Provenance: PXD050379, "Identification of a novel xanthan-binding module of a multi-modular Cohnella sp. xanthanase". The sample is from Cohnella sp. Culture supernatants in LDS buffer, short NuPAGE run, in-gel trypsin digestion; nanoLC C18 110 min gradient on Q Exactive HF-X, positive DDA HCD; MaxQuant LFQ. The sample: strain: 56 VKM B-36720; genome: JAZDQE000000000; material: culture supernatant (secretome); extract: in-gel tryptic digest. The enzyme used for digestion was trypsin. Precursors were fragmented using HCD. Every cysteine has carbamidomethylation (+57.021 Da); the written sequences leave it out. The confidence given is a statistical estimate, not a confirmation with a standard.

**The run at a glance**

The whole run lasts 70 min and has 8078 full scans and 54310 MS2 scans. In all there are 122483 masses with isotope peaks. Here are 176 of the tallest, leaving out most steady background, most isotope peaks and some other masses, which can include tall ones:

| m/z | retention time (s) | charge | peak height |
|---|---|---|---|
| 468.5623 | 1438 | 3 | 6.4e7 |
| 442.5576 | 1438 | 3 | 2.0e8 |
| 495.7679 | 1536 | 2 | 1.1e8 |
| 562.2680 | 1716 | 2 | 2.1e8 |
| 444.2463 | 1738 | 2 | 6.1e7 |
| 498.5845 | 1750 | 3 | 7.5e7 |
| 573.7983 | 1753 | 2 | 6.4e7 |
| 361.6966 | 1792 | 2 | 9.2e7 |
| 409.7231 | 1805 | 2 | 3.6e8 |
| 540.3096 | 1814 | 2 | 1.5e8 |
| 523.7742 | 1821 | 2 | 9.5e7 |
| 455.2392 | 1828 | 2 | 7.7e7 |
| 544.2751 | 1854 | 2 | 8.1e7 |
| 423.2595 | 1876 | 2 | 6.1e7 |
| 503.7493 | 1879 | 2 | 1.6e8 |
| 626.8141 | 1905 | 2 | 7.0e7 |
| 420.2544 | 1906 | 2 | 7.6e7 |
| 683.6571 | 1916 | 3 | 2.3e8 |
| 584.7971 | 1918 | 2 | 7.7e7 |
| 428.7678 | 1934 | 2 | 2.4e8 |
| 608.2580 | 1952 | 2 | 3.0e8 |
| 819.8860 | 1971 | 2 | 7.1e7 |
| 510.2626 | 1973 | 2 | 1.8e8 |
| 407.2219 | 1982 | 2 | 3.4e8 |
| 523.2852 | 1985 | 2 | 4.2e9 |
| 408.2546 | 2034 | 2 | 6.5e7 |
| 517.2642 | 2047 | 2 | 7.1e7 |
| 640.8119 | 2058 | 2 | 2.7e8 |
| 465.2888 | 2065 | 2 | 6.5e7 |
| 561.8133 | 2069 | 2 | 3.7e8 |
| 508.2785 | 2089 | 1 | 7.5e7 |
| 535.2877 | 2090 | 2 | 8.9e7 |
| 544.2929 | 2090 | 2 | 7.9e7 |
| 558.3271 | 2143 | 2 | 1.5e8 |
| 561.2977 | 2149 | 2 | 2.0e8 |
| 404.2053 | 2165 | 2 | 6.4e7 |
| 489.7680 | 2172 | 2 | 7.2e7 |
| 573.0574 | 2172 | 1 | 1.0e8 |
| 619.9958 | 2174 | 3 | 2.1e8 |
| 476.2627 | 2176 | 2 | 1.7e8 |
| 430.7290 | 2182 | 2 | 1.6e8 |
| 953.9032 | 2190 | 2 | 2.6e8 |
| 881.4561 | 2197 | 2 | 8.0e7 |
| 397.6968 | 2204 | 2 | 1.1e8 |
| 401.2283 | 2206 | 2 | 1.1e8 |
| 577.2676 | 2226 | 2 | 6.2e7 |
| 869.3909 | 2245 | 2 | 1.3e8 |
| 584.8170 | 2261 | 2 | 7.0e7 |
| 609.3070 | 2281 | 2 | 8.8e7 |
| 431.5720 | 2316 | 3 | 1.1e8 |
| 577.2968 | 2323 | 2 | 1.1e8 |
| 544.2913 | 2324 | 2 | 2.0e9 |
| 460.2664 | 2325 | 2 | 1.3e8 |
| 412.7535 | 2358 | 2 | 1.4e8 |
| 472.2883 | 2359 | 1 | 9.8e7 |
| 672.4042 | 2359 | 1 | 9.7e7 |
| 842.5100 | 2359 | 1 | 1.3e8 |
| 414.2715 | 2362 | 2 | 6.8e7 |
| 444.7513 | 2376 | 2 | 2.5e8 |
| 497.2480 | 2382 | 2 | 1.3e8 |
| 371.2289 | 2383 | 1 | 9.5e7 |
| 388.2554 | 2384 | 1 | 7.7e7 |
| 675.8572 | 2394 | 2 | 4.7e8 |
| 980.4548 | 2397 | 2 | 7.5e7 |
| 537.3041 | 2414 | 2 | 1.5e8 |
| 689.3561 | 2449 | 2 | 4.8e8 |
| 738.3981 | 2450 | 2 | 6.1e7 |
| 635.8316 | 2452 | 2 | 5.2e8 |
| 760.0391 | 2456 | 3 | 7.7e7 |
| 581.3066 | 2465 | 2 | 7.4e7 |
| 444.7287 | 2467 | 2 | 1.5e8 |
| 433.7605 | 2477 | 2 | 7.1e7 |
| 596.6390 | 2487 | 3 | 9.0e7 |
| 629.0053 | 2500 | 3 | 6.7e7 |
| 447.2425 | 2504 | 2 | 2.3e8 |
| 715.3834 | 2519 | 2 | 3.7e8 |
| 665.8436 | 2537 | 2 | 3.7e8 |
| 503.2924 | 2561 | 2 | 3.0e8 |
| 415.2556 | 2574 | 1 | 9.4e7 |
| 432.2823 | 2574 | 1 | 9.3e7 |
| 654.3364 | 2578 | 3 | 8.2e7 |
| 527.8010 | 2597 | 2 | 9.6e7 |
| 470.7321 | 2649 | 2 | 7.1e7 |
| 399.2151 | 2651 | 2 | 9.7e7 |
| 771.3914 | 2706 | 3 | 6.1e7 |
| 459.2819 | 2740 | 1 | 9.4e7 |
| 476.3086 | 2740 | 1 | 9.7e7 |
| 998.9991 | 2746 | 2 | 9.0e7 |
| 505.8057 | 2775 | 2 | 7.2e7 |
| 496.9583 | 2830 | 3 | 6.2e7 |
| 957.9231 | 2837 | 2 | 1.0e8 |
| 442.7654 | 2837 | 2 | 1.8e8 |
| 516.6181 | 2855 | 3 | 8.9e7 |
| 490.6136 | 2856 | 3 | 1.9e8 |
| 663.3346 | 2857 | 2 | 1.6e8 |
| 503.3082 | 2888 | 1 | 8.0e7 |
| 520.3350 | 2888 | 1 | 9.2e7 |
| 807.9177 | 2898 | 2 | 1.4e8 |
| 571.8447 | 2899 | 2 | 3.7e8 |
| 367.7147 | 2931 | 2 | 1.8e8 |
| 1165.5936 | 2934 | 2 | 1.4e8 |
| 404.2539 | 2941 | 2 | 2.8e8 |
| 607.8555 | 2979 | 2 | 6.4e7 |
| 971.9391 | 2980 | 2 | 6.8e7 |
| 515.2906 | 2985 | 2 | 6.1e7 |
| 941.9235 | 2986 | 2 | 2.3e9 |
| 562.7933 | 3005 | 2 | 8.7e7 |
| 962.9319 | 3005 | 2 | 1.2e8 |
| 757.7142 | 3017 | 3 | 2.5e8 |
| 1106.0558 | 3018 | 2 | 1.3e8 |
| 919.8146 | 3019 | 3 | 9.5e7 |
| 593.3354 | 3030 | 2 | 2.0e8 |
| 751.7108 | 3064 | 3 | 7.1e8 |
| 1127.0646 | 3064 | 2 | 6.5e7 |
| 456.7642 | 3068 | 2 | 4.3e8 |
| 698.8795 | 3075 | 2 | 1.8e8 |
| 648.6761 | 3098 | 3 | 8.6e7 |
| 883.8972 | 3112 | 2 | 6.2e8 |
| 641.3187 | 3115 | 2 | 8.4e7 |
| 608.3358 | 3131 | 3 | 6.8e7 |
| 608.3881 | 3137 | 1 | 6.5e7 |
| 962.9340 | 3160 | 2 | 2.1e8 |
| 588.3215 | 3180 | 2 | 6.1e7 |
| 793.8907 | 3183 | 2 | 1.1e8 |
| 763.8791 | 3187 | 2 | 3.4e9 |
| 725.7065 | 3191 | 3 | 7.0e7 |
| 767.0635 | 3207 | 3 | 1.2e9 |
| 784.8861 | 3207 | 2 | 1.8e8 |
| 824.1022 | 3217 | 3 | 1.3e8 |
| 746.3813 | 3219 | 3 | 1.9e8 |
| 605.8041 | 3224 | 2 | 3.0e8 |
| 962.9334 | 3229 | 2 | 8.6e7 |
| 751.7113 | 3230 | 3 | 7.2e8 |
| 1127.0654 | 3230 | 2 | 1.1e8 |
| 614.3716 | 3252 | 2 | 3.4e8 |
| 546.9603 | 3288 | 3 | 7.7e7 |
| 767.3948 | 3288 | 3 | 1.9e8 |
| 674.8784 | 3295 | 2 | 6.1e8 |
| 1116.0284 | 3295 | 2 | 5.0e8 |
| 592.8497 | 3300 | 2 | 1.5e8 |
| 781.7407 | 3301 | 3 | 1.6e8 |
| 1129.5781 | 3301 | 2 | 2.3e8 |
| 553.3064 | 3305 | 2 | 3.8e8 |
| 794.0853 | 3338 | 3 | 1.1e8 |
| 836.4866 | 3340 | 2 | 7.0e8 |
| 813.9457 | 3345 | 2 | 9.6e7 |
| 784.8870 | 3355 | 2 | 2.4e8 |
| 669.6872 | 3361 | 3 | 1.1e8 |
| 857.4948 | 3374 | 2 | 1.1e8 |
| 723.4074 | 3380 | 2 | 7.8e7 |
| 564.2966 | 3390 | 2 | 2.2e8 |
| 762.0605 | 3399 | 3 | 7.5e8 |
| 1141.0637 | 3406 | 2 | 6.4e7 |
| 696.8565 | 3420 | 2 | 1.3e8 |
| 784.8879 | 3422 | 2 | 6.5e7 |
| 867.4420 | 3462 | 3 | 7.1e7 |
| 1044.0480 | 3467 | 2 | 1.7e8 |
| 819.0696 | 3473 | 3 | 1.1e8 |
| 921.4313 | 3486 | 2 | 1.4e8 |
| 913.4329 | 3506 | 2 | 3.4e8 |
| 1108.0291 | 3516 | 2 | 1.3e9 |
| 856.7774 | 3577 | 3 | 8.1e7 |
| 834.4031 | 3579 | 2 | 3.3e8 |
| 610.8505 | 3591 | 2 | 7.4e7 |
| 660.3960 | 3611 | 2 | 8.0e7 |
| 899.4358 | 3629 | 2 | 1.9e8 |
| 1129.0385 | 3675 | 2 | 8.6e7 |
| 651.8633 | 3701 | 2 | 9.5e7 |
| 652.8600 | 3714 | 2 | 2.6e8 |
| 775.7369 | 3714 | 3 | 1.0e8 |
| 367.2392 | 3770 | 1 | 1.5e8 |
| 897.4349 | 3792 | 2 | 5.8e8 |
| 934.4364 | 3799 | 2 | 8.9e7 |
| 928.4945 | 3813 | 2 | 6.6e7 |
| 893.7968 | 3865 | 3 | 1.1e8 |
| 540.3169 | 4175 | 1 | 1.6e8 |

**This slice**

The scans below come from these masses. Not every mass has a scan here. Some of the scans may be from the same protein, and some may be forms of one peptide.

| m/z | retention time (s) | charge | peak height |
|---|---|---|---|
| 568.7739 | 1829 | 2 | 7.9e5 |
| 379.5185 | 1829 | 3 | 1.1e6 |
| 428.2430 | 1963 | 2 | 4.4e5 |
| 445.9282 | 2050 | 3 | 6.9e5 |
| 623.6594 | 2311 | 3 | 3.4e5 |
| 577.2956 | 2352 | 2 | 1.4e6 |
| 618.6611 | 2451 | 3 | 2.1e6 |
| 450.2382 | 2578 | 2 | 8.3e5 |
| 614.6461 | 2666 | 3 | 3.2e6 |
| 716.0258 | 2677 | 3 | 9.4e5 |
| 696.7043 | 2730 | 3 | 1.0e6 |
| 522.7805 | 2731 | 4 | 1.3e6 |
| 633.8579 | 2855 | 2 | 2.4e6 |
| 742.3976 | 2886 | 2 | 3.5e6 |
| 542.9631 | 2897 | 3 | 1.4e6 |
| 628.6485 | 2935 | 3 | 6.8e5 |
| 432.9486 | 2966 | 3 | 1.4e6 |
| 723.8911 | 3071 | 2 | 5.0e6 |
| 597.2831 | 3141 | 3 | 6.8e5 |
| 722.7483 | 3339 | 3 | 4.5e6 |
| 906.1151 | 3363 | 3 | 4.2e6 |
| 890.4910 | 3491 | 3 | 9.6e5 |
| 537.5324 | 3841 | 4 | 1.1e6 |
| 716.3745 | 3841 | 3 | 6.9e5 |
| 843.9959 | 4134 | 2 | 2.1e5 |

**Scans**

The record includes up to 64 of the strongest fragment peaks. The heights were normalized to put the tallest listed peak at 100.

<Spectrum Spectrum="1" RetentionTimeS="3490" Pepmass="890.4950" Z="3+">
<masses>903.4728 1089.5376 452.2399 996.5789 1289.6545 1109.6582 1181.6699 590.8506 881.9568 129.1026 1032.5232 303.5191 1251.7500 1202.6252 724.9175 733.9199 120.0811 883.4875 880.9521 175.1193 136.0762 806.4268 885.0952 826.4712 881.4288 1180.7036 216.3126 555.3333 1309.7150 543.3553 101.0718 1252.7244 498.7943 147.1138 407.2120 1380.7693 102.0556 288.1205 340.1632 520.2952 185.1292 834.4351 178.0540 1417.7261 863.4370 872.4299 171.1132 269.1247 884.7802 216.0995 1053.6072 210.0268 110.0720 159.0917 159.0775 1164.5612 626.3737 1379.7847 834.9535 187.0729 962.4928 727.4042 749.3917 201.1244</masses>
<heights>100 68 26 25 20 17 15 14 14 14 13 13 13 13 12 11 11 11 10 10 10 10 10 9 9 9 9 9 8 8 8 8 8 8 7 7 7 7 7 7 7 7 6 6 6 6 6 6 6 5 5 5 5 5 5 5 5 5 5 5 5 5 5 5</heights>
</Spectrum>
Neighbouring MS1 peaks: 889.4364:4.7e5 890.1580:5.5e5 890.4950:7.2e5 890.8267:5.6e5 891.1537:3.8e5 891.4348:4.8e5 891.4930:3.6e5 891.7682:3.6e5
Sequences that fit:
1) KVEIGEAVGIIAAQSIGEPGTQLTMR isolated at M+1 - secure
Fragment annotation: 175.1193 (y1) | 407.2120 (y3) | 520.2952 (y4) | 749.3917 (y6) | 806.4268 (y7) | 903.4728 (y8) | 452.2399 (y8++) | 1032.5232 (y9) | 1089.5376 (y10) | 1202.6252 (y11) | 1289.6545 (y12) | 1417.7261 (y13) | 727.4042 (b7) | 826.4712 (b8) | 883.4875 (b9) | 996.5789 (b10) | 498.7943 (b10++) | 1109.6582 (b11) | 555.3333 (b11++) | 1180.7036 (b12) | 590.8506 (b12++) | 1251.7500 (b13) | 626.3737 (b13++) | 1379.7847 (b14) | 733.9199 (b15++) | 724.9175 (b15-H2O++) | 159.0775 (internal-GT) | 171.1132 (internal-IG) | 185.1292 (internal-IA) | 187.0729 (internal-GE) | 201.1244 (internal-SI) | 216.0995 (internal-QS) | 101.0718 (imm Q) | 102.0556 (imm E)

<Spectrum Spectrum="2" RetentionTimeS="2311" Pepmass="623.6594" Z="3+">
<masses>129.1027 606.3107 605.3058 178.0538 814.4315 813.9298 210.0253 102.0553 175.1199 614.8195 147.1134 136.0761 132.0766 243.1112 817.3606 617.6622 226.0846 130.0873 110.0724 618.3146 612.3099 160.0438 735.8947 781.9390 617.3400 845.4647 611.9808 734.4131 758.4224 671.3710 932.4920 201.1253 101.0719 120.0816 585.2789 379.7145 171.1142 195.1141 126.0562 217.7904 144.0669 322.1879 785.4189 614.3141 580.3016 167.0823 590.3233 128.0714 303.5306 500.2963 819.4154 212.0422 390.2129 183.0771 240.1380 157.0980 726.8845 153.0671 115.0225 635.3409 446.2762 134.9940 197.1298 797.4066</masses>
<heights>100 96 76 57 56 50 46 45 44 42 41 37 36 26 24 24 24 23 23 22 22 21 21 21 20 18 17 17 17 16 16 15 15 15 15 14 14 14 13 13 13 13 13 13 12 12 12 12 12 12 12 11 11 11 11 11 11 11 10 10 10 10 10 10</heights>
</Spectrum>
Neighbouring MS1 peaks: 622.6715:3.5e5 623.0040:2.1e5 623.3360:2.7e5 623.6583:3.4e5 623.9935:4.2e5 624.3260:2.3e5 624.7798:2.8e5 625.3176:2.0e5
Sequences that fit:
1) NQGVEINDKHVEVM[+15.9949]IK - secure
Fragment annotation: 147.1134 (y1) | 635.3409 (y5) | 734.4131 (y6) | 500.2963 (y8++) | 614.8195 (y10++) | 671.3710 (y11++) | 735.8947 (y12++) | 785.4189 (y13++) | 813.9298 (y14++) | 243.1112 (b2) | 129.1027 (y1-H2O) | 130.0873 (y1-NH3) | 390.2129 (y3-NH3) | 617.3400 (y5-H2O) | 618.3146 (y5-NH3) | 606.3107 (y10-NH3++) | 726.8845 (y12-H2O++) | 226.0846 (b2-NH3) | 617.6622 (p-H2O+++) | 101.0719 (imm Q) | 102.0553 (imm E) | 110.0724 (imm H) | 814.4315 (y14++ isotope)

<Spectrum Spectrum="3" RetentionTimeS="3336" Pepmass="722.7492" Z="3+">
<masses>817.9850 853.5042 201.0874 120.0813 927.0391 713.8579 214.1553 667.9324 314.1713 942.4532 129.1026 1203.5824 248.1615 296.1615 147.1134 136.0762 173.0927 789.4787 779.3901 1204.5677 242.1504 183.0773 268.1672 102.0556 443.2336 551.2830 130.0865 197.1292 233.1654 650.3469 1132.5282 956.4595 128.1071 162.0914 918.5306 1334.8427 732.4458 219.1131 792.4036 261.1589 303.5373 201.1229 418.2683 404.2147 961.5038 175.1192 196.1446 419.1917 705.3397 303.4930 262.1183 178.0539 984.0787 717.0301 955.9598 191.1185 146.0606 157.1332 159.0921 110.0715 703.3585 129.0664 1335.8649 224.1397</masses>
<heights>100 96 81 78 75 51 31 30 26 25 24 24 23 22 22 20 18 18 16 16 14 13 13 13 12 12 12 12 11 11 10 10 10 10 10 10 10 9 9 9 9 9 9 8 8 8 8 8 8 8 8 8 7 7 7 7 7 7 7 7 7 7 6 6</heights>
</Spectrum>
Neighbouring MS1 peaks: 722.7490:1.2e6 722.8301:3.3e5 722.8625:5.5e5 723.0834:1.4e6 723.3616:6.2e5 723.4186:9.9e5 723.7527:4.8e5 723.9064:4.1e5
Sequences that fit:
1) EAIFAGNEPAVARPVLLGITK - secure
Fragment annotation: 147.1134 (y1) | 248.1615 (y2) | 418.2683 (y4) | 667.9324 (y13++) | 789.4787 (y15++) | 817.9850 (y16++) | 853.5042 (y17++) | 927.0391 (y18++) | 201.0874 (b2) | 314.1713 (b3) | 129.1026 (y1-H2O) | 130.0865 (y1-NH3) | 201.1229 (y4-NH3++) | 918.5306 (y18-NH3++) | 183.0773 (b2-H2O) | 296.1615 (b3-H2O) | 443.2336 (b4-H2O) | 102.0556 (a1) | 173.0927 (a2) | 129.0664 (internal-AG) | 191.1185 (internal-FA-CO) | 197.1292 (internal-PV) | 219.1131 (internal-FA) | 233.1654 (internal-IF-CO) | 242.1504 (internal-AVA) | 261.1589 (internal-IF) | 268.1672 (internal-PAV) | 120.0813 (imm F)

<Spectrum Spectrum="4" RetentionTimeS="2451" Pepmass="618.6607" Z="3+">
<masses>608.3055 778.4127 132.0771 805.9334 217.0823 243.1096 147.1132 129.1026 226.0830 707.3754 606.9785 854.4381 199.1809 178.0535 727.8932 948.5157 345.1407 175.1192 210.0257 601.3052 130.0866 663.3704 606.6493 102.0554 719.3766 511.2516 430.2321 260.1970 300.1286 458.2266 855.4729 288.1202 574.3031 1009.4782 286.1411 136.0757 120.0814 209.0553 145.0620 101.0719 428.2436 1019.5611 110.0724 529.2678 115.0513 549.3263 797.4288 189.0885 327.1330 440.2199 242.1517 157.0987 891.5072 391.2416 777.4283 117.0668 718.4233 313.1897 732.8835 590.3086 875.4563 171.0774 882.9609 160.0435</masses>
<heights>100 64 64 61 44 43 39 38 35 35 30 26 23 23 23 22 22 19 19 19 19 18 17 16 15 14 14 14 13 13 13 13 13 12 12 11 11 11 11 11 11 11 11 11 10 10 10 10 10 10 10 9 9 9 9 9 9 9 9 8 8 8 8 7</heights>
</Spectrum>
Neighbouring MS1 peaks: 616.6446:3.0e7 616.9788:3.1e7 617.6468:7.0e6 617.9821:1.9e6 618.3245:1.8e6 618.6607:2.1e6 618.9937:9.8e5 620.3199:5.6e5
Sequences that fit:
1) NQGVEINDKHVEVMIK isolated at M+1 - secure
Fragment annotation: 147.1132 (y1) | 260.1970 (y2) | 391.2416 (y3) | 718.4233 (y6) | 855.4729 (y7) | 428.2436 (y7++) | 663.3704 (y11++) | 727.8932 (y12++) | 777.4283 (y13++) | 805.9334 (y14++) | 243.1096 (b2) | 300.1286 (b3) | 129.1026 (y1-H2O) | 130.0866 (y1-NH3) | 719.3766 (y12-NH3++) | 797.4288 (y14-NH3++) | 226.0830 (b2-NH3) | 286.1411 (internal-GVE) | 101.0719 (imm Q) | 102.0554 (imm E) | 110.0724 (imm H)

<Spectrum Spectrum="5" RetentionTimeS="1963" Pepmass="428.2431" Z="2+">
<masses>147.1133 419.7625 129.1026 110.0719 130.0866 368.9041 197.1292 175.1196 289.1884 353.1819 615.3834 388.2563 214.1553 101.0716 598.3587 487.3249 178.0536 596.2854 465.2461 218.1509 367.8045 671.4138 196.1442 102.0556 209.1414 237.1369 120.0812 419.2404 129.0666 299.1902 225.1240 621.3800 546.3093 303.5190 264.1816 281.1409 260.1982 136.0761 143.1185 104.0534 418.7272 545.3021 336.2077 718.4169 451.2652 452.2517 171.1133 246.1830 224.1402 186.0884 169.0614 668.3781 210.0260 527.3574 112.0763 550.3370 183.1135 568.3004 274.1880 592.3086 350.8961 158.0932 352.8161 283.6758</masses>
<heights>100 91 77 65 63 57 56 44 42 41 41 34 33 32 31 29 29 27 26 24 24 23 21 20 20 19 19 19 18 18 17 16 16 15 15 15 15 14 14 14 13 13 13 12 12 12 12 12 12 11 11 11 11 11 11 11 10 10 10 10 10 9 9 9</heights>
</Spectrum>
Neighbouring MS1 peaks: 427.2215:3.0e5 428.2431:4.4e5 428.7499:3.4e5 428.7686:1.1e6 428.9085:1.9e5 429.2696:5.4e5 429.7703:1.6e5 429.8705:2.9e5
Sequences that fit:
1) HVEVMIK - secure
Fragment annotation: 147.1133 (y1) | 260.1982 (y2) | 718.4169 (y6) | 237.1369 (b2) | 465.2461 (b4) | 596.2854 (b5) | 129.1026 (y1-H2O) | 130.0866 (y1-NH3) | 209.1414 (a2) | 419.2404 (p-H2O++) | 102.0556 (imm E) | 104.0534 (imm M) | 110.0719 (imm H)

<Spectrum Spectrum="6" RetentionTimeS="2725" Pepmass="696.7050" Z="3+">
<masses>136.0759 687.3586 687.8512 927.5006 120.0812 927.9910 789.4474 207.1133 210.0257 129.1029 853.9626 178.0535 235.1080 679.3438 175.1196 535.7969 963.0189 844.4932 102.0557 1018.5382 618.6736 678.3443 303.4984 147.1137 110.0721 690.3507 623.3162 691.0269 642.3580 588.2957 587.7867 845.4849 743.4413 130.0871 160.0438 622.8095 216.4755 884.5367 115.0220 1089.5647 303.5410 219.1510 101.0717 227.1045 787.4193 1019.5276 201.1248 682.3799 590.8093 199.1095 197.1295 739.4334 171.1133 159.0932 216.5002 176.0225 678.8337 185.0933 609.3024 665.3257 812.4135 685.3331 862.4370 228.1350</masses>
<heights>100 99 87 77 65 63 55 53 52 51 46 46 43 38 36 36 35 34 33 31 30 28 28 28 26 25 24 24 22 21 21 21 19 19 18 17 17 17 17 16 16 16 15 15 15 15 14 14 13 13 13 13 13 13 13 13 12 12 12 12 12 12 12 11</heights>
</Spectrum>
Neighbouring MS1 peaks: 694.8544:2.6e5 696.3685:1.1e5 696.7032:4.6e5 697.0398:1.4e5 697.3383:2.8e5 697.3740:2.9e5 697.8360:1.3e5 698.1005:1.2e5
Sequences that fit:
1) YAFETIRHPETGEIIVGR - secure
Fragment annotation: 175.1196 (y1) | 743.4413 (y7) | 844.4932 (y8) | 535.7969 (y10++) | 682.3799 (y12++) | 789.4474 (y14++) | 853.9626 (y15++) | 927.5006 (y16++) | 618.6736 (y16+++) | 963.0189 (y17++) | 235.1080 (b2) | 622.8095 (b10++) | 207.1133 (a2) | 691.0269 (p-NH3+++) | 102.0557 (imm E) | 110.0721 (imm H) | 120.0812 (imm F) | 136.0759 (imm Y) | 623.3162 (b10++ isotope)

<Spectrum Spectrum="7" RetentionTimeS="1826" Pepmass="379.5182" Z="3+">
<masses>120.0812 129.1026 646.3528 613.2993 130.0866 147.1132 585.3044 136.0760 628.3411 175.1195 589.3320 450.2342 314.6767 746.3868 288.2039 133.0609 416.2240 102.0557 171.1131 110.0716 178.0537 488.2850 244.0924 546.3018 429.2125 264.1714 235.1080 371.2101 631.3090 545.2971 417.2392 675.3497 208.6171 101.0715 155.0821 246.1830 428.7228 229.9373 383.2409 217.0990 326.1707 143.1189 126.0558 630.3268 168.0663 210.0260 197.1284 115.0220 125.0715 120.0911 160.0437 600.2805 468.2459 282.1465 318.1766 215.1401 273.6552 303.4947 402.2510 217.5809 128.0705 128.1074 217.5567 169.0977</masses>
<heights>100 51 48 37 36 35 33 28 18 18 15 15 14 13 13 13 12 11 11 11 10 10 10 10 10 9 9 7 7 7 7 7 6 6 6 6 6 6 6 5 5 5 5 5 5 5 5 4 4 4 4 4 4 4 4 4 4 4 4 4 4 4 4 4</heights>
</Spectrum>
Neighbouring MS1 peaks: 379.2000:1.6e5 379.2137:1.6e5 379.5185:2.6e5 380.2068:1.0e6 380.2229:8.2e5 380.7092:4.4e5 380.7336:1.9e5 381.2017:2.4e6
Sequences that fit:
1) FDQAEYHVK - secure
Fragment annotation: 147.1132 (y1) | 246.1830 (y2) | 383.2409 (y3) | 546.3018 (y4) | 273.6552 (y4++) | 675.3497 (y5) | 746.3868 (y6) | 129.1026 (y1-H2O) | 130.0866 (y1-NH3) | 428.7228 (y7-H2O++) | 429.2125 (y7-NH3++) | 235.1080 (a2) | 101.0715 (imm Q) | 102.0557 (imm E) | 110.0716 (imm H) | 120.0812 (imm F) | 136.0760 (imm Y)

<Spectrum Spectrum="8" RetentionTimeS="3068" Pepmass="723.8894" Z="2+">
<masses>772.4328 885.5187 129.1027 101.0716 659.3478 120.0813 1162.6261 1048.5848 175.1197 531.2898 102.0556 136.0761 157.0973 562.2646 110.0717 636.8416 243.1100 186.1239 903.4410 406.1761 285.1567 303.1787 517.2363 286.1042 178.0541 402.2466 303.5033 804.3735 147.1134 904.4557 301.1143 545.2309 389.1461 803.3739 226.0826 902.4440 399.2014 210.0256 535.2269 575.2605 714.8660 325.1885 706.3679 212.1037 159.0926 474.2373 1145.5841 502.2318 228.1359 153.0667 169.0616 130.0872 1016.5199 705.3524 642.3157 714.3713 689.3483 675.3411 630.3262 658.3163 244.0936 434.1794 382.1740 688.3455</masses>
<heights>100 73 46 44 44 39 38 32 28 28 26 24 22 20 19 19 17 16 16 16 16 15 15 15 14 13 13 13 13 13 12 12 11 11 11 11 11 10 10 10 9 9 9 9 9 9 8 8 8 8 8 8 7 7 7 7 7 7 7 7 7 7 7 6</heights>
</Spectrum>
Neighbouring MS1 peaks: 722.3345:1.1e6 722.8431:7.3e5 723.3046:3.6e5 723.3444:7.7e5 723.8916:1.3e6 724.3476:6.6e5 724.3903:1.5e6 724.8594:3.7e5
Sequences that fit:
1) GVQNYILQEVQR - secure
Fragment annotation: 175.1197 (y1) | 303.1787 (y2) | 402.2466 (y3) | 531.2898 (y4) | 659.3478 (y5) | 772.4328 (y6) | 885.5187 (y7) | 1048.5848 (y8) | 1162.6261 (y9) | 157.0973 (b2) | 285.1567 (b3) | 399.2014 (b4) | 562.2646 (b5) | 636.8416 (y10-H2O++) | 382.1740 (b4-NH3) | 658.3163 (b6-NH3) | 129.1027 (a2) | 228.1359 (internal-VQ) | 243.1100 (internal-QN) | 406.1761 (internal-QNY) | 101.0716 (imm Q) | 102.0556 (imm E) | 136.0761 (imm Y)

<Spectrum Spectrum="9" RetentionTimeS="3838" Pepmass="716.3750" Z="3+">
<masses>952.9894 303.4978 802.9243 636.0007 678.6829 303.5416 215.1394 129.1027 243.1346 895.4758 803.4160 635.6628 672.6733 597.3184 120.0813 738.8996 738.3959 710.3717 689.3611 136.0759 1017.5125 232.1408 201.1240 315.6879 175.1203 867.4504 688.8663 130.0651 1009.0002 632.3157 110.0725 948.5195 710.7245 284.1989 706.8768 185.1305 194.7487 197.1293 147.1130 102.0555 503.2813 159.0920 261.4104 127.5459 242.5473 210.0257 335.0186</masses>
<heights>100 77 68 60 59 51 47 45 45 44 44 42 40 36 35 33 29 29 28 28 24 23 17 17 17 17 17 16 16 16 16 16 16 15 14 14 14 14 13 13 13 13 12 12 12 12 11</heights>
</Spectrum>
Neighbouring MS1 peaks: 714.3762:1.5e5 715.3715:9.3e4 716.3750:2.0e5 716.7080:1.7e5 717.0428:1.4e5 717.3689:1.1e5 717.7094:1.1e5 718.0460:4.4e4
Sequences that fit:
1) IEDGKEVIEELFDRIEGR - secure
Fragment annotation: 175.1203 (y1) | 232.1408 (y2) | 315.6879 (y5++) | 503.2813 (y8++) | 632.3157 (y10++) | 688.8663 (y11++) | 738.3959 (y12++) | 802.9243 (y13++) | 895.4758 (y15++) | 597.3184 (y15+++) | 952.9894 (y16++) | 635.6628 (y16+++) | 1017.5125 (y17++) | 243.1346 (b2) | 1009.0002 (y17-NH3++) | 867.4504 (b8-NH3) | 215.1394 (a2) | 710.3717 (p-H2O+++) | 102.0555 (imm E) | 120.0813 (imm F) | 636.0007 (y16+++ isotope) | 738.8996 (y12++ isotope)

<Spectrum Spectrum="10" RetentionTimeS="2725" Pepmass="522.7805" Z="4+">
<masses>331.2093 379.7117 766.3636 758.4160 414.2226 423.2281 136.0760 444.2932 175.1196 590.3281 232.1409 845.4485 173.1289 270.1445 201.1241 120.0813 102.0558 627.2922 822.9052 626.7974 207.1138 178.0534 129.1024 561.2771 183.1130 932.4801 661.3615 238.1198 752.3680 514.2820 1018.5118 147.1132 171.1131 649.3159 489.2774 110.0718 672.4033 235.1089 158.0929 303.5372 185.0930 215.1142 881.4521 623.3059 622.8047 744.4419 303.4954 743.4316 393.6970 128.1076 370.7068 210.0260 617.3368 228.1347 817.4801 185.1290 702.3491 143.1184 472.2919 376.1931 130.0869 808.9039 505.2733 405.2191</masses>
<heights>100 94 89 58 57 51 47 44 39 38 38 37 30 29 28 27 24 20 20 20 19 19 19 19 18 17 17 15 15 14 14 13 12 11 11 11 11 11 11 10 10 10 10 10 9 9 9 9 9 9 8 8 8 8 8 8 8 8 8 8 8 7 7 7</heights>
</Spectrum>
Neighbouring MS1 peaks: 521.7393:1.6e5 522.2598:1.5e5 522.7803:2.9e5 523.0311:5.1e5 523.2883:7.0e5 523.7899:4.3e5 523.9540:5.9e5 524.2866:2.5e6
Same neutral mass as scan 6, in a different charge state and at about the same time. The peaks in common include scan 6's b2, b10++ and y1.
Sequences that fit:
1) YAFETIRHPETGEIIVGR - secure
Fragment annotation: 175.1196 (y1) | 232.1409 (y2) | 331.2093 (y3) | 444.2932 (y4) | 235.1089 (b2) | 881.4521 (b7) | 1018.5118 (b8) | 622.8047 (b10++) | 766.3636 (b13++) | 822.9052 (b14++) | 158.0929 (y1-NH3) | 215.1142 (y2-NH3) | 845.4485 (y15-NH3++) | 207.1138 (a2) | 102.0558 (imm E) | 110.0718 (imm H) | 120.0813 (imm F) | 136.0760 (imm Y) | 623.3059 (b10++ isotope)

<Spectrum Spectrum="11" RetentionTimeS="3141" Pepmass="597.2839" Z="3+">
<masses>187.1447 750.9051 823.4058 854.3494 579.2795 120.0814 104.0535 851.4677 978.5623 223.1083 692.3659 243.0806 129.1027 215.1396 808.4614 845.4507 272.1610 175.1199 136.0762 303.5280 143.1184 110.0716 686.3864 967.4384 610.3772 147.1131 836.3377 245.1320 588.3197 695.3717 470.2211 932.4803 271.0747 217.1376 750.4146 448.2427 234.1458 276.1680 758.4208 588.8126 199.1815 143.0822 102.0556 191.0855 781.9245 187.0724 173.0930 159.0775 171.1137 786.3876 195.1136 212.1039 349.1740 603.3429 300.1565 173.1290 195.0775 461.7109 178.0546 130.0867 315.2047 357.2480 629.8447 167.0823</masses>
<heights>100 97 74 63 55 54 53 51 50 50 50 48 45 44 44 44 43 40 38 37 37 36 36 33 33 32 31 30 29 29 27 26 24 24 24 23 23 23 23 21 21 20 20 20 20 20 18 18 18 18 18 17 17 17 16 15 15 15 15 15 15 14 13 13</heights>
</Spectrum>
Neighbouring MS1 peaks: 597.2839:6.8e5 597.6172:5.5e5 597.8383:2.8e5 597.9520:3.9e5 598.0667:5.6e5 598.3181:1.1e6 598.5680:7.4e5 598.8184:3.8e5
Sequences that fit:
1) SMDRYNSIMLMVDSK - secure
Fragment annotation: 147.1131 (y1) | 234.1458 (y2) | 349.1740 (y3) | 448.2427 (y4) | 579.2795 (y5) | 692.3659 (y6) | 823.4058 (y7) | 786.3876 (y13++) | 854.3494 (b7) | 967.4384 (b8) | 129.1027 (y1-H2O) | 130.0867 (y1-NH3) | 836.3377 (b7-H2O) | 191.0855 (a2) | 104.0535 (imm M) | 136.0762 (imm Y)

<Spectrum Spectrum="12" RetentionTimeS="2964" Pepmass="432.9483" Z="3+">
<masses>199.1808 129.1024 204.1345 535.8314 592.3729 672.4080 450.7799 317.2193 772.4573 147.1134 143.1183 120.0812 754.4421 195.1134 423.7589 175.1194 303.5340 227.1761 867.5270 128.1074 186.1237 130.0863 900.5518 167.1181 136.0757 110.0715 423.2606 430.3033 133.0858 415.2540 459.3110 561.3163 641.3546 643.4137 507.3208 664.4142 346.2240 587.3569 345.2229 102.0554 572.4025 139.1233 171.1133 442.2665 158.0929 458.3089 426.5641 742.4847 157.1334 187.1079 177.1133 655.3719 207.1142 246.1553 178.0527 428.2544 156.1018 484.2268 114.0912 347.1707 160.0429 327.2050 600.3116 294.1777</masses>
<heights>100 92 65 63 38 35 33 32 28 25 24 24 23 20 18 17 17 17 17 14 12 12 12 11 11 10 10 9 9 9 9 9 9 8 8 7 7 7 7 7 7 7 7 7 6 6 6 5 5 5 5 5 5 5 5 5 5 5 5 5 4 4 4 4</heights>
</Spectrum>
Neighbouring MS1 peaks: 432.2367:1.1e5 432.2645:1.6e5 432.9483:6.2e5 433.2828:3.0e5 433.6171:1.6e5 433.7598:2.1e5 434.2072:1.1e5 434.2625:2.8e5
Sequences that fit:
1) LLGLKENVIIGK - secure
Fragment annotation: 147.1134 (y1) | 204.1345 (y2) | 317.2193 (y3) | 430.3033 (y4) | 643.4137 (y6) | 772.4573 (y7) | 900.5518 (y8) | 450.7799 (y8++) | 507.3208 (y9++) | 535.8314 (y10++) | 592.3729 (y11++) | 227.1761 (b2) | 867.5270 (b8) | 129.1024 (y1-H2O) | 130.0863 (y1-NH3) | 186.1237 (y2-H2O) | 187.1079 (y2-NH3) | 754.4421 (y7-H2O) | 442.2665 (y8-NH3++) | 199.1808 (a2) | 143.1183 (internal-LG-CO) | 171.1133 (internal-LG) | 327.2050 (internal-NVI) | 428.2544 (internal-GLKE) | 102.0554 (imm E)

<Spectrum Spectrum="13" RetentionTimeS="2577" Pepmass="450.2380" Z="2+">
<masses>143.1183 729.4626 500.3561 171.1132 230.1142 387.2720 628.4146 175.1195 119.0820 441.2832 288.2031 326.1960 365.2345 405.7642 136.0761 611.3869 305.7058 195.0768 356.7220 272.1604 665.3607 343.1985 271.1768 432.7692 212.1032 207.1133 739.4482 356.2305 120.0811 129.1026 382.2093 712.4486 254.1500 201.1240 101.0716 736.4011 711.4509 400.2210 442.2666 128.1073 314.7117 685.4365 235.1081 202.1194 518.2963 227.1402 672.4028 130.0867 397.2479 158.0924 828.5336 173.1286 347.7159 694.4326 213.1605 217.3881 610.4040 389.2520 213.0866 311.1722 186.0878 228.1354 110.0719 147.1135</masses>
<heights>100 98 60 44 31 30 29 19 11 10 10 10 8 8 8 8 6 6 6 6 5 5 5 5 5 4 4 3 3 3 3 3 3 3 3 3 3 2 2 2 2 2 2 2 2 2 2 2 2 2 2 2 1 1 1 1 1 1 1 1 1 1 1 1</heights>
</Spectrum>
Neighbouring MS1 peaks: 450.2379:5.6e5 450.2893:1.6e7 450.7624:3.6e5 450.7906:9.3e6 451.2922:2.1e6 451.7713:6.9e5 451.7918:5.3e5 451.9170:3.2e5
Sequences that fit:
1) YAFETIR - probable
Fragment annotation: 175.1195 (y1) | 288.2031 (y2) | 389.2520 (y3) | 518.2963 (y4) | 665.3607 (y5) | 736.4011 (y6) | 235.1081 (b2) | 158.0924 (y1-NH3) | 271.1768 (y2-NH3) | 207.1133 (a2) | 120.0811 (imm F) | 136.0761 (imm Y)

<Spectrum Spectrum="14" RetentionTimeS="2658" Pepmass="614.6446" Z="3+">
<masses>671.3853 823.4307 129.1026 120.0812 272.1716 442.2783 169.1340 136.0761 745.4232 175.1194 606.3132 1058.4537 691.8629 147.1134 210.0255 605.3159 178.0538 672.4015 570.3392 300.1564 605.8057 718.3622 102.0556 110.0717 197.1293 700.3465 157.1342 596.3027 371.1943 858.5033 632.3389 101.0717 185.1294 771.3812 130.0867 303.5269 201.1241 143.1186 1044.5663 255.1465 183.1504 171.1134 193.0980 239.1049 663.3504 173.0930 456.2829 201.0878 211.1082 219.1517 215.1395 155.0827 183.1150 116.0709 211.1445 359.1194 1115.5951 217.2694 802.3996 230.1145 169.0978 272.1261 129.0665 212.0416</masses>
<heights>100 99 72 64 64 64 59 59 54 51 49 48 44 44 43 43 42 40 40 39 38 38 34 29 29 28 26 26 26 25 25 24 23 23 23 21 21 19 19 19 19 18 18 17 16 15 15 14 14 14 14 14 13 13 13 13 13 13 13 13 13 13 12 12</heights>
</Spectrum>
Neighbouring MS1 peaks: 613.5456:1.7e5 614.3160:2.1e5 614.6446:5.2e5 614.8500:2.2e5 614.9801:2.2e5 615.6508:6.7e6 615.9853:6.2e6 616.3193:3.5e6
Sequences that fit:
1) TFHTGGVAGDDITQGLPR - probable
Fragment annotation: 175.1194 (y1) | 272.1716 (y2) | 442.2783 (y4) | 570.3392 (y5) | 671.3853 (y6) | 700.3465 (b7) | 771.3812 (b8) | 1058.4537 (b11) | 255.1465 (y2-NH3) | 359.1194 (internal-AGDD) | 101.0717 (imm Q) | 110.0717 (imm H) | 120.0812 (imm F)

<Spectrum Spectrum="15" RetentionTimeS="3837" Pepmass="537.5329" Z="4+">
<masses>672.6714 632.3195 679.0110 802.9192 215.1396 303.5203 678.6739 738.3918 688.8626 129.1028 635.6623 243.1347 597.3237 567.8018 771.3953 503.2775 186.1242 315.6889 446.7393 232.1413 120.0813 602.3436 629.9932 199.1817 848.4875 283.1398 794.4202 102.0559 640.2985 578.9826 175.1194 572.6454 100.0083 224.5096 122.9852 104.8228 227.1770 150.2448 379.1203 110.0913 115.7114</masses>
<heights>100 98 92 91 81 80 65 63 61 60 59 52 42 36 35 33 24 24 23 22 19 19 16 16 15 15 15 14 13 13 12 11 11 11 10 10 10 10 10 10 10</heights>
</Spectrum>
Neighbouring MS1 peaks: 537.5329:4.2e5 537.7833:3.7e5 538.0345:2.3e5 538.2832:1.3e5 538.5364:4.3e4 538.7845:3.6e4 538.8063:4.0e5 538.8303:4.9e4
The same neutral mass as scan 9, in a different charge state and at about the same time. Recurring here: that scan's y5++, y8++, y10++, y11++, y12++, y13++, y15+++ and y16+++.
Sequences that fit:
1) IEDGKEVIEELFDRIEGR - secure
Fragment annotation: 175.1194 (y1) | 232.1413 (y2) | 315.6889 (y5++) | 446.7393 (y7++) | 503.2775 (y8++) | 567.8018 (y9++) | 632.3195 (y10++) | 688.8626 (y11++) | 738.3918 (y12++) | 802.9192 (y13++) | 597.3237 (y15+++) | 635.6623 (y16+++) | 678.6739 (y17+++) | 243.1347 (b2) | 771.3953 (b7) | 794.4202 (y13-NH3++) | 215.1396 (a2) | 186.1242 (internal-GK) | 102.0559 (imm E) | 120.0813 (imm F) | 679.0110 (y17+++ isotope)

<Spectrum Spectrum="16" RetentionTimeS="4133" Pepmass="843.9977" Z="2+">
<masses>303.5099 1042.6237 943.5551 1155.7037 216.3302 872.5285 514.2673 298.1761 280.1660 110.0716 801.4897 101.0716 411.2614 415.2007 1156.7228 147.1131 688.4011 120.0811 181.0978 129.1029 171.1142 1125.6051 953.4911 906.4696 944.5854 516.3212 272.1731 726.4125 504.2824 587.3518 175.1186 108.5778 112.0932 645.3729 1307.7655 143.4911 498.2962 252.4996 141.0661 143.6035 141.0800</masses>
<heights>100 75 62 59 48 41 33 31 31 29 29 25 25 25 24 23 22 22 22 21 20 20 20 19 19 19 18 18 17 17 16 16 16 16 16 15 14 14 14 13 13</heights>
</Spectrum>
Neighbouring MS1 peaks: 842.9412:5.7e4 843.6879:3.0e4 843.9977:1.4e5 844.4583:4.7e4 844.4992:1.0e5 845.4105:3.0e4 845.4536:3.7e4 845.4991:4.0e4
Sequences that fit:
1) FSPTVIVAAITAQIQK - secure
Fragment annotation: 147.1131 (y1) | 516.3212 (y4) | 587.3518 (y5) | 688.4011 (y6) | 801.4897 (y7) | 872.5285 (y8) | 943.5551 (y9) | 1042.6237 (y10) | 1155.7037 (y11) | 645.3729 (b6) | 129.1029 (y1-H2O) | 415.2007 (b4-H2O) | 514.2673 (b5-H2O) | 726.4125 (b7-H2O) | 171.1142 (internal-VA) | 280.1660 (internal-PTV-H2O) | 298.1761 (internal-PTV) | 411.2614 (internal-PTVI) | 101.0716 (imm Q) | 120.0811 (imm F)

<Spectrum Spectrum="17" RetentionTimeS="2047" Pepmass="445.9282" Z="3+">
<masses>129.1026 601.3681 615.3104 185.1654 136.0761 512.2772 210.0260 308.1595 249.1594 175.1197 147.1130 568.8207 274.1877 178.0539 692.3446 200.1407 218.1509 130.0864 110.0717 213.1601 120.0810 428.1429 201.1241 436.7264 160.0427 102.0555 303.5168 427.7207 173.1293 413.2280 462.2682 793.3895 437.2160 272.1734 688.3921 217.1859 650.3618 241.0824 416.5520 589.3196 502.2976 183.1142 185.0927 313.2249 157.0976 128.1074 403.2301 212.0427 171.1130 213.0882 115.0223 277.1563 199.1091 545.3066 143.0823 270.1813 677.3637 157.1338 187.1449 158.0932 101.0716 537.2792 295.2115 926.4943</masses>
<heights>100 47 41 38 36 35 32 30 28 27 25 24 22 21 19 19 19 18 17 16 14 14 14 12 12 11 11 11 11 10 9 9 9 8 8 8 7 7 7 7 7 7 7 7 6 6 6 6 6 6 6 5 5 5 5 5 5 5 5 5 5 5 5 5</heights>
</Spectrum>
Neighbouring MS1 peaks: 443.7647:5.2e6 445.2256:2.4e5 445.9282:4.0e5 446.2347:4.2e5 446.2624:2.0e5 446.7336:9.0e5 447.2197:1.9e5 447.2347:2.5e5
Sequences that fit:
1) AKLPTHVEIEAK - secure
Fragment annotation: 147.1130 (y1) | 218.1509 (y2) | 589.3196 (y5) | 688.3921 (y6) | 413.2280 (y7++) | 926.4943 (y8) | 512.2772 (y9++) | 568.8207 (y10++) | 200.1407 (b2) | 313.2249 (b3) | 129.1026 (y1-H2O) | 130.0864 (y1-NH3) | 201.1241 (y2-NH3) | 183.1142 (b2-NH3) | 295.2115 (b3-H2O) | 677.3637 (internal-PTHVEI) | 102.0555 (imm E) | 110.0717 (imm H)

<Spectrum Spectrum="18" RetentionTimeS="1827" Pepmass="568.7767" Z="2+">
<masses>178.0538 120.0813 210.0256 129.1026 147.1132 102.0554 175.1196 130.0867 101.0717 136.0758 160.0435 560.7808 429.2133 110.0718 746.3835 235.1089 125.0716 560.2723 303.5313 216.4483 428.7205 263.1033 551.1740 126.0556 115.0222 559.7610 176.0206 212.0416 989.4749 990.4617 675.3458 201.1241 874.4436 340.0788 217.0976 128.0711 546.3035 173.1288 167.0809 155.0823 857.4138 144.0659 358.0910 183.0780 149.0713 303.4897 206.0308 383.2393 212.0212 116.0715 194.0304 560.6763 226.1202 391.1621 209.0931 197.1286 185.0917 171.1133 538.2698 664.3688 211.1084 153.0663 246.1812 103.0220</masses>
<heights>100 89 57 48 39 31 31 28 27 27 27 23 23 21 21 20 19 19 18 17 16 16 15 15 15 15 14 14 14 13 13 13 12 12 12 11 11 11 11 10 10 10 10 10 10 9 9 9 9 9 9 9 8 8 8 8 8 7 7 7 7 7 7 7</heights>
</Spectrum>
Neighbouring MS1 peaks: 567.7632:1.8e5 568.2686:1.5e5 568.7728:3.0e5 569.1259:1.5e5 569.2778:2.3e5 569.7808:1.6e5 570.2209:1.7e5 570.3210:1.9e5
The same neutral mass as scan 7, in a different charge state and at about the same time. The peaks in common include that scan's y1, y2, y3, y4, y5 and y6.
Sequences that fit:
1) FDQAEYHVK - secure
Fragment annotation: 147.1132 (y1) | 246.1812 (y2) | 383.2393 (y3) | 546.3035 (y4) | 675.3458 (y5) | 746.3835 (y6) | 874.4436 (y7) | 989.4749 (y8) | 263.1033 (b2) | 391.1621 (b3) | 129.1026 (y1-H2O) | 130.0867 (y1-NH3) | 857.4138 (y7-NH3) | 428.7205 (y7-H2O++) | 429.2133 (y7-NH3++) | 235.1089 (a2) | 101.0717 (imm Q) | 102.0554 (imm E) | 110.0718 (imm H) | 120.0813 (imm F) | 136.0758 (imm Y)

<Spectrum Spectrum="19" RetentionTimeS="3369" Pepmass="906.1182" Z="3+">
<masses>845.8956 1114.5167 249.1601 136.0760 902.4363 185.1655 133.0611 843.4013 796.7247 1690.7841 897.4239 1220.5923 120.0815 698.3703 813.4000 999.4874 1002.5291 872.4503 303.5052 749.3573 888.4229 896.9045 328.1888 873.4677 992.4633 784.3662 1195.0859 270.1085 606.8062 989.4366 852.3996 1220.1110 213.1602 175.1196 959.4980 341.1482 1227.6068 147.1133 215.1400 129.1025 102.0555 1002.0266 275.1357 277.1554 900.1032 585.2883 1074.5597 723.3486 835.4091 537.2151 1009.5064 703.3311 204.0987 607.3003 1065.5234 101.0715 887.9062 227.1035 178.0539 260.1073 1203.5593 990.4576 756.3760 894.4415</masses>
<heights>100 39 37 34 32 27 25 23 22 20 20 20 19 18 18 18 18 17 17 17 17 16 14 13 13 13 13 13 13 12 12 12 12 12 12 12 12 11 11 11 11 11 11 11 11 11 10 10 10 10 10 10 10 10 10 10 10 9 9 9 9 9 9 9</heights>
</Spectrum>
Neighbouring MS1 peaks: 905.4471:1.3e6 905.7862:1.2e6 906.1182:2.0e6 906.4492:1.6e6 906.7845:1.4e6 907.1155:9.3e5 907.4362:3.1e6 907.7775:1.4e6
Sequences that fit:
1) IVDPGDTTLLPGSFVDVHEYEAANR isolated at M+1 - probable
Fragment annotation: 175.1196 (y1) | 723.3486 (y6) | 852.3996 (y7) | 989.4366 (y8) | 1203.5593 (y10) | 1690.7841 (y15) | 845.8956 (y15++) | 902.4363 (y16++) | 1009.5064 (y18++) | 796.7247 (y22+++) | 213.1602 (b2) | 328.1888 (b3) | 185.1655 (a2) | 900.1032 (p-NH3+++) | 270.1085 (internal-DPG) | 585.2883 (internal-PGDTTL) | 102.0555 (imm E) | 120.0815 (imm F) | 136.0760 (imm Y)

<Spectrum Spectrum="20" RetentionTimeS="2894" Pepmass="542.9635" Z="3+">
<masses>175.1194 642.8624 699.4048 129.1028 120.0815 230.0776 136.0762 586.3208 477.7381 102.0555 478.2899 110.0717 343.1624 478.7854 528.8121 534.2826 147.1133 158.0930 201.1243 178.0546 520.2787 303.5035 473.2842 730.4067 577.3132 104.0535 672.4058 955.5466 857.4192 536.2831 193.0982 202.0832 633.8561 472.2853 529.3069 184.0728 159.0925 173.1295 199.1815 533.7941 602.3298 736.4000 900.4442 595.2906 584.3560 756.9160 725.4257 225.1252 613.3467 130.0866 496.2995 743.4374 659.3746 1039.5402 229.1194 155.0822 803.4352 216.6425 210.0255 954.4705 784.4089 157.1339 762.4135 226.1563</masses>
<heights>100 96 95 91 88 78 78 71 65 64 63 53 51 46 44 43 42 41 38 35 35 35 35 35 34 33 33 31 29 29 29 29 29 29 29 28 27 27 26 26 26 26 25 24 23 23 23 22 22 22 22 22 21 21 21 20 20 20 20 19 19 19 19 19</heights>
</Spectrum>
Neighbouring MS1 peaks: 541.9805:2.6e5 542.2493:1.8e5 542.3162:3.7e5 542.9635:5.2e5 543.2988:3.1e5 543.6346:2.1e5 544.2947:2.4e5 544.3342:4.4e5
Sequences that fit:
1) NDLIDTPKAEELIR - secure
Fragment annotation: 175.1194 (y1) | 659.3746 (y5) | 730.4067 (y6) | 528.8121 (y9++) | 586.3208 (y10++) | 642.8624 (y11++) | 699.4048 (y12++) | 756.9160 (y13++) | 230.0776 (b2) | 343.1624 (b3) | 158.0930 (y1-NH3) | 577.3132 (y10-H2O++) | 633.8561 (y11-H2O++) | 202.0832 (a2) | 102.0555 (imm E)

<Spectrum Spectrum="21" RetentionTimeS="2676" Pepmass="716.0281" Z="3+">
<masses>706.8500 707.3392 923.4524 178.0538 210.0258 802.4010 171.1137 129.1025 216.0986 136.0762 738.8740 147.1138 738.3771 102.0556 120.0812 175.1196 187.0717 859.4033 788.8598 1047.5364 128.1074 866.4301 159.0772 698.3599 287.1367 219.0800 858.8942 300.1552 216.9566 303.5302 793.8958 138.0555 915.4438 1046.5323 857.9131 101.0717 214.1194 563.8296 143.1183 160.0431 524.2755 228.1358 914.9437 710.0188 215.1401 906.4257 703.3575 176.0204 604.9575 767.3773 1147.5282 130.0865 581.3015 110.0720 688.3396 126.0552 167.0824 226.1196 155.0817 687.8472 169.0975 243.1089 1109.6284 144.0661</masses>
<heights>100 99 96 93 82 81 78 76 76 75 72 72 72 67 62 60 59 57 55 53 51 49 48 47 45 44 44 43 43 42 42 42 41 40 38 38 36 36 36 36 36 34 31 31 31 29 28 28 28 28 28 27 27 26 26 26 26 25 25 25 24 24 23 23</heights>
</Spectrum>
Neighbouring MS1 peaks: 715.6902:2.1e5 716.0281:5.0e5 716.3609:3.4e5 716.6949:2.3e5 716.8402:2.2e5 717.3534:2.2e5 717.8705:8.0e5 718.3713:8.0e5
Sequences that fit: no peptide assigned

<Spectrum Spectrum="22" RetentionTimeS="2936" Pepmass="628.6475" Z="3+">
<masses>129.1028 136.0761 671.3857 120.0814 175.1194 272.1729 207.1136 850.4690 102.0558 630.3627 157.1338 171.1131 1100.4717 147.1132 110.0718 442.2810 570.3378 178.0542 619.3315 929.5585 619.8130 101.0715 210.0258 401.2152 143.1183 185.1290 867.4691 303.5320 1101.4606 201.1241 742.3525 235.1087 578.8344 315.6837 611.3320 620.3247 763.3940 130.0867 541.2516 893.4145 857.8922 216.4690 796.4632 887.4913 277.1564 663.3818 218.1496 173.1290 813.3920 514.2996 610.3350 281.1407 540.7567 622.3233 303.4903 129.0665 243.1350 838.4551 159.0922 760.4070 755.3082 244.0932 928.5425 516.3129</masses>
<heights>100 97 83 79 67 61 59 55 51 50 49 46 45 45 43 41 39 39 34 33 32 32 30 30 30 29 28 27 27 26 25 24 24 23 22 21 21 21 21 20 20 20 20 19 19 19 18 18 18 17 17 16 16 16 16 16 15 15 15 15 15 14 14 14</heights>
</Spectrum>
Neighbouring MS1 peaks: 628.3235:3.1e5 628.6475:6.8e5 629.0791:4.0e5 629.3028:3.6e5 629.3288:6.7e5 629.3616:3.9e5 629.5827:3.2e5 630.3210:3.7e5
Sequences that fit: no confident match

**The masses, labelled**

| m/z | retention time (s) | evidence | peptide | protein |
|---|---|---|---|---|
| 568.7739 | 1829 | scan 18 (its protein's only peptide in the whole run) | FDQAEYHVK | Cytochrome C oxidase subunit II (A0ABT6TJ86) (rests on one peptide) |
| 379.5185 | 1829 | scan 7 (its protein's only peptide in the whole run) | FDQAEYHVK | Cytochrome C oxidase subunit II (A0ABT6TJ86) (rests on one peptide) |
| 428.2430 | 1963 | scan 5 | HVEVMIK | rpoC |
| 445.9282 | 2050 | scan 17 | AKLPTHVEIEAK | mRNA interferase (A0ABT6TKP1) |
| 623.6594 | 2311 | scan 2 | NQGVEINDKHVEVM[+15.9949]IK | rpoC |
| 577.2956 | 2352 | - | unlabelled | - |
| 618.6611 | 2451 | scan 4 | NQGVEINDKHVEVMIK isolated at M+1 | rpoC |
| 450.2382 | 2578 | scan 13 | YAFETIR | rpoC |
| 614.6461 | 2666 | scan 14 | TFHTGGVAGDDITQGLPR | rpoC |
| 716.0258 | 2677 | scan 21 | unlabelled | - |
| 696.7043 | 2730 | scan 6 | YAFETIRHPETGEIIVGR | rpoC |
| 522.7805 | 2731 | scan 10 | YAFETIRHPETGEIIVGR | rpoC |
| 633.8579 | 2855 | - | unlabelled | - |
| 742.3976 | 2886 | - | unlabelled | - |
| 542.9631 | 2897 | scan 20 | NDLIDTPKAEELIR | rpoC |
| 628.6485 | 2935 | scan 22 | unlabelled | - |
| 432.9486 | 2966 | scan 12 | LLGLKENVIIGK | rpoC |
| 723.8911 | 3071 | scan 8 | GVQNYILQEVQR | rpoC |
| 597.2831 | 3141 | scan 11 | SMDRYNSIMLMVDSK | rpoC |
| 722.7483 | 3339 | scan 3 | EAIFAGNEPAVARPVLLGITK | rpoC |
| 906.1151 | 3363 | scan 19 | IVDPGDTTLLPGSFVDVHEYEAANR isolated at M+1 | rpoC |
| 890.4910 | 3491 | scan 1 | KVEIGEAVGIIAAQSIGEPGTQLTMR isolated at M+1 | rpoC |
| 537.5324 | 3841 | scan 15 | IEDGKEVIEELFDRIEGR | rpoC |
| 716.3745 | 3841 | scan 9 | IEDGKEVIEELFDRIEGR | rpoC |
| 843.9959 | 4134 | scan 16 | FSPTVIVAAITAQIQK | mRNA interferase (A0ABT6TKP1) |

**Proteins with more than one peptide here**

- Scans 1, 2, 3, 4, 5, 6, 8, 9, 10, 11, 12, 13, 14, 15, 19 and 20: 13 peptides of DNA-directed RNA polymerase subunit beta' (rpoC, A0ABT6T964, Cohnella hashimotonis). These scans cover residues 720-734, 830-879, 913-956, 1042-1053, 1057-1072, 1080-1125 and 1158-1169 of its 1205 residues.
- Scans 16 and 17: 2 peptides of mRNA interferase (KB449_20660, A0ABT6TKP1, Cohnella hashimotonis). These scans cover residues 38-65 of its 116 residues.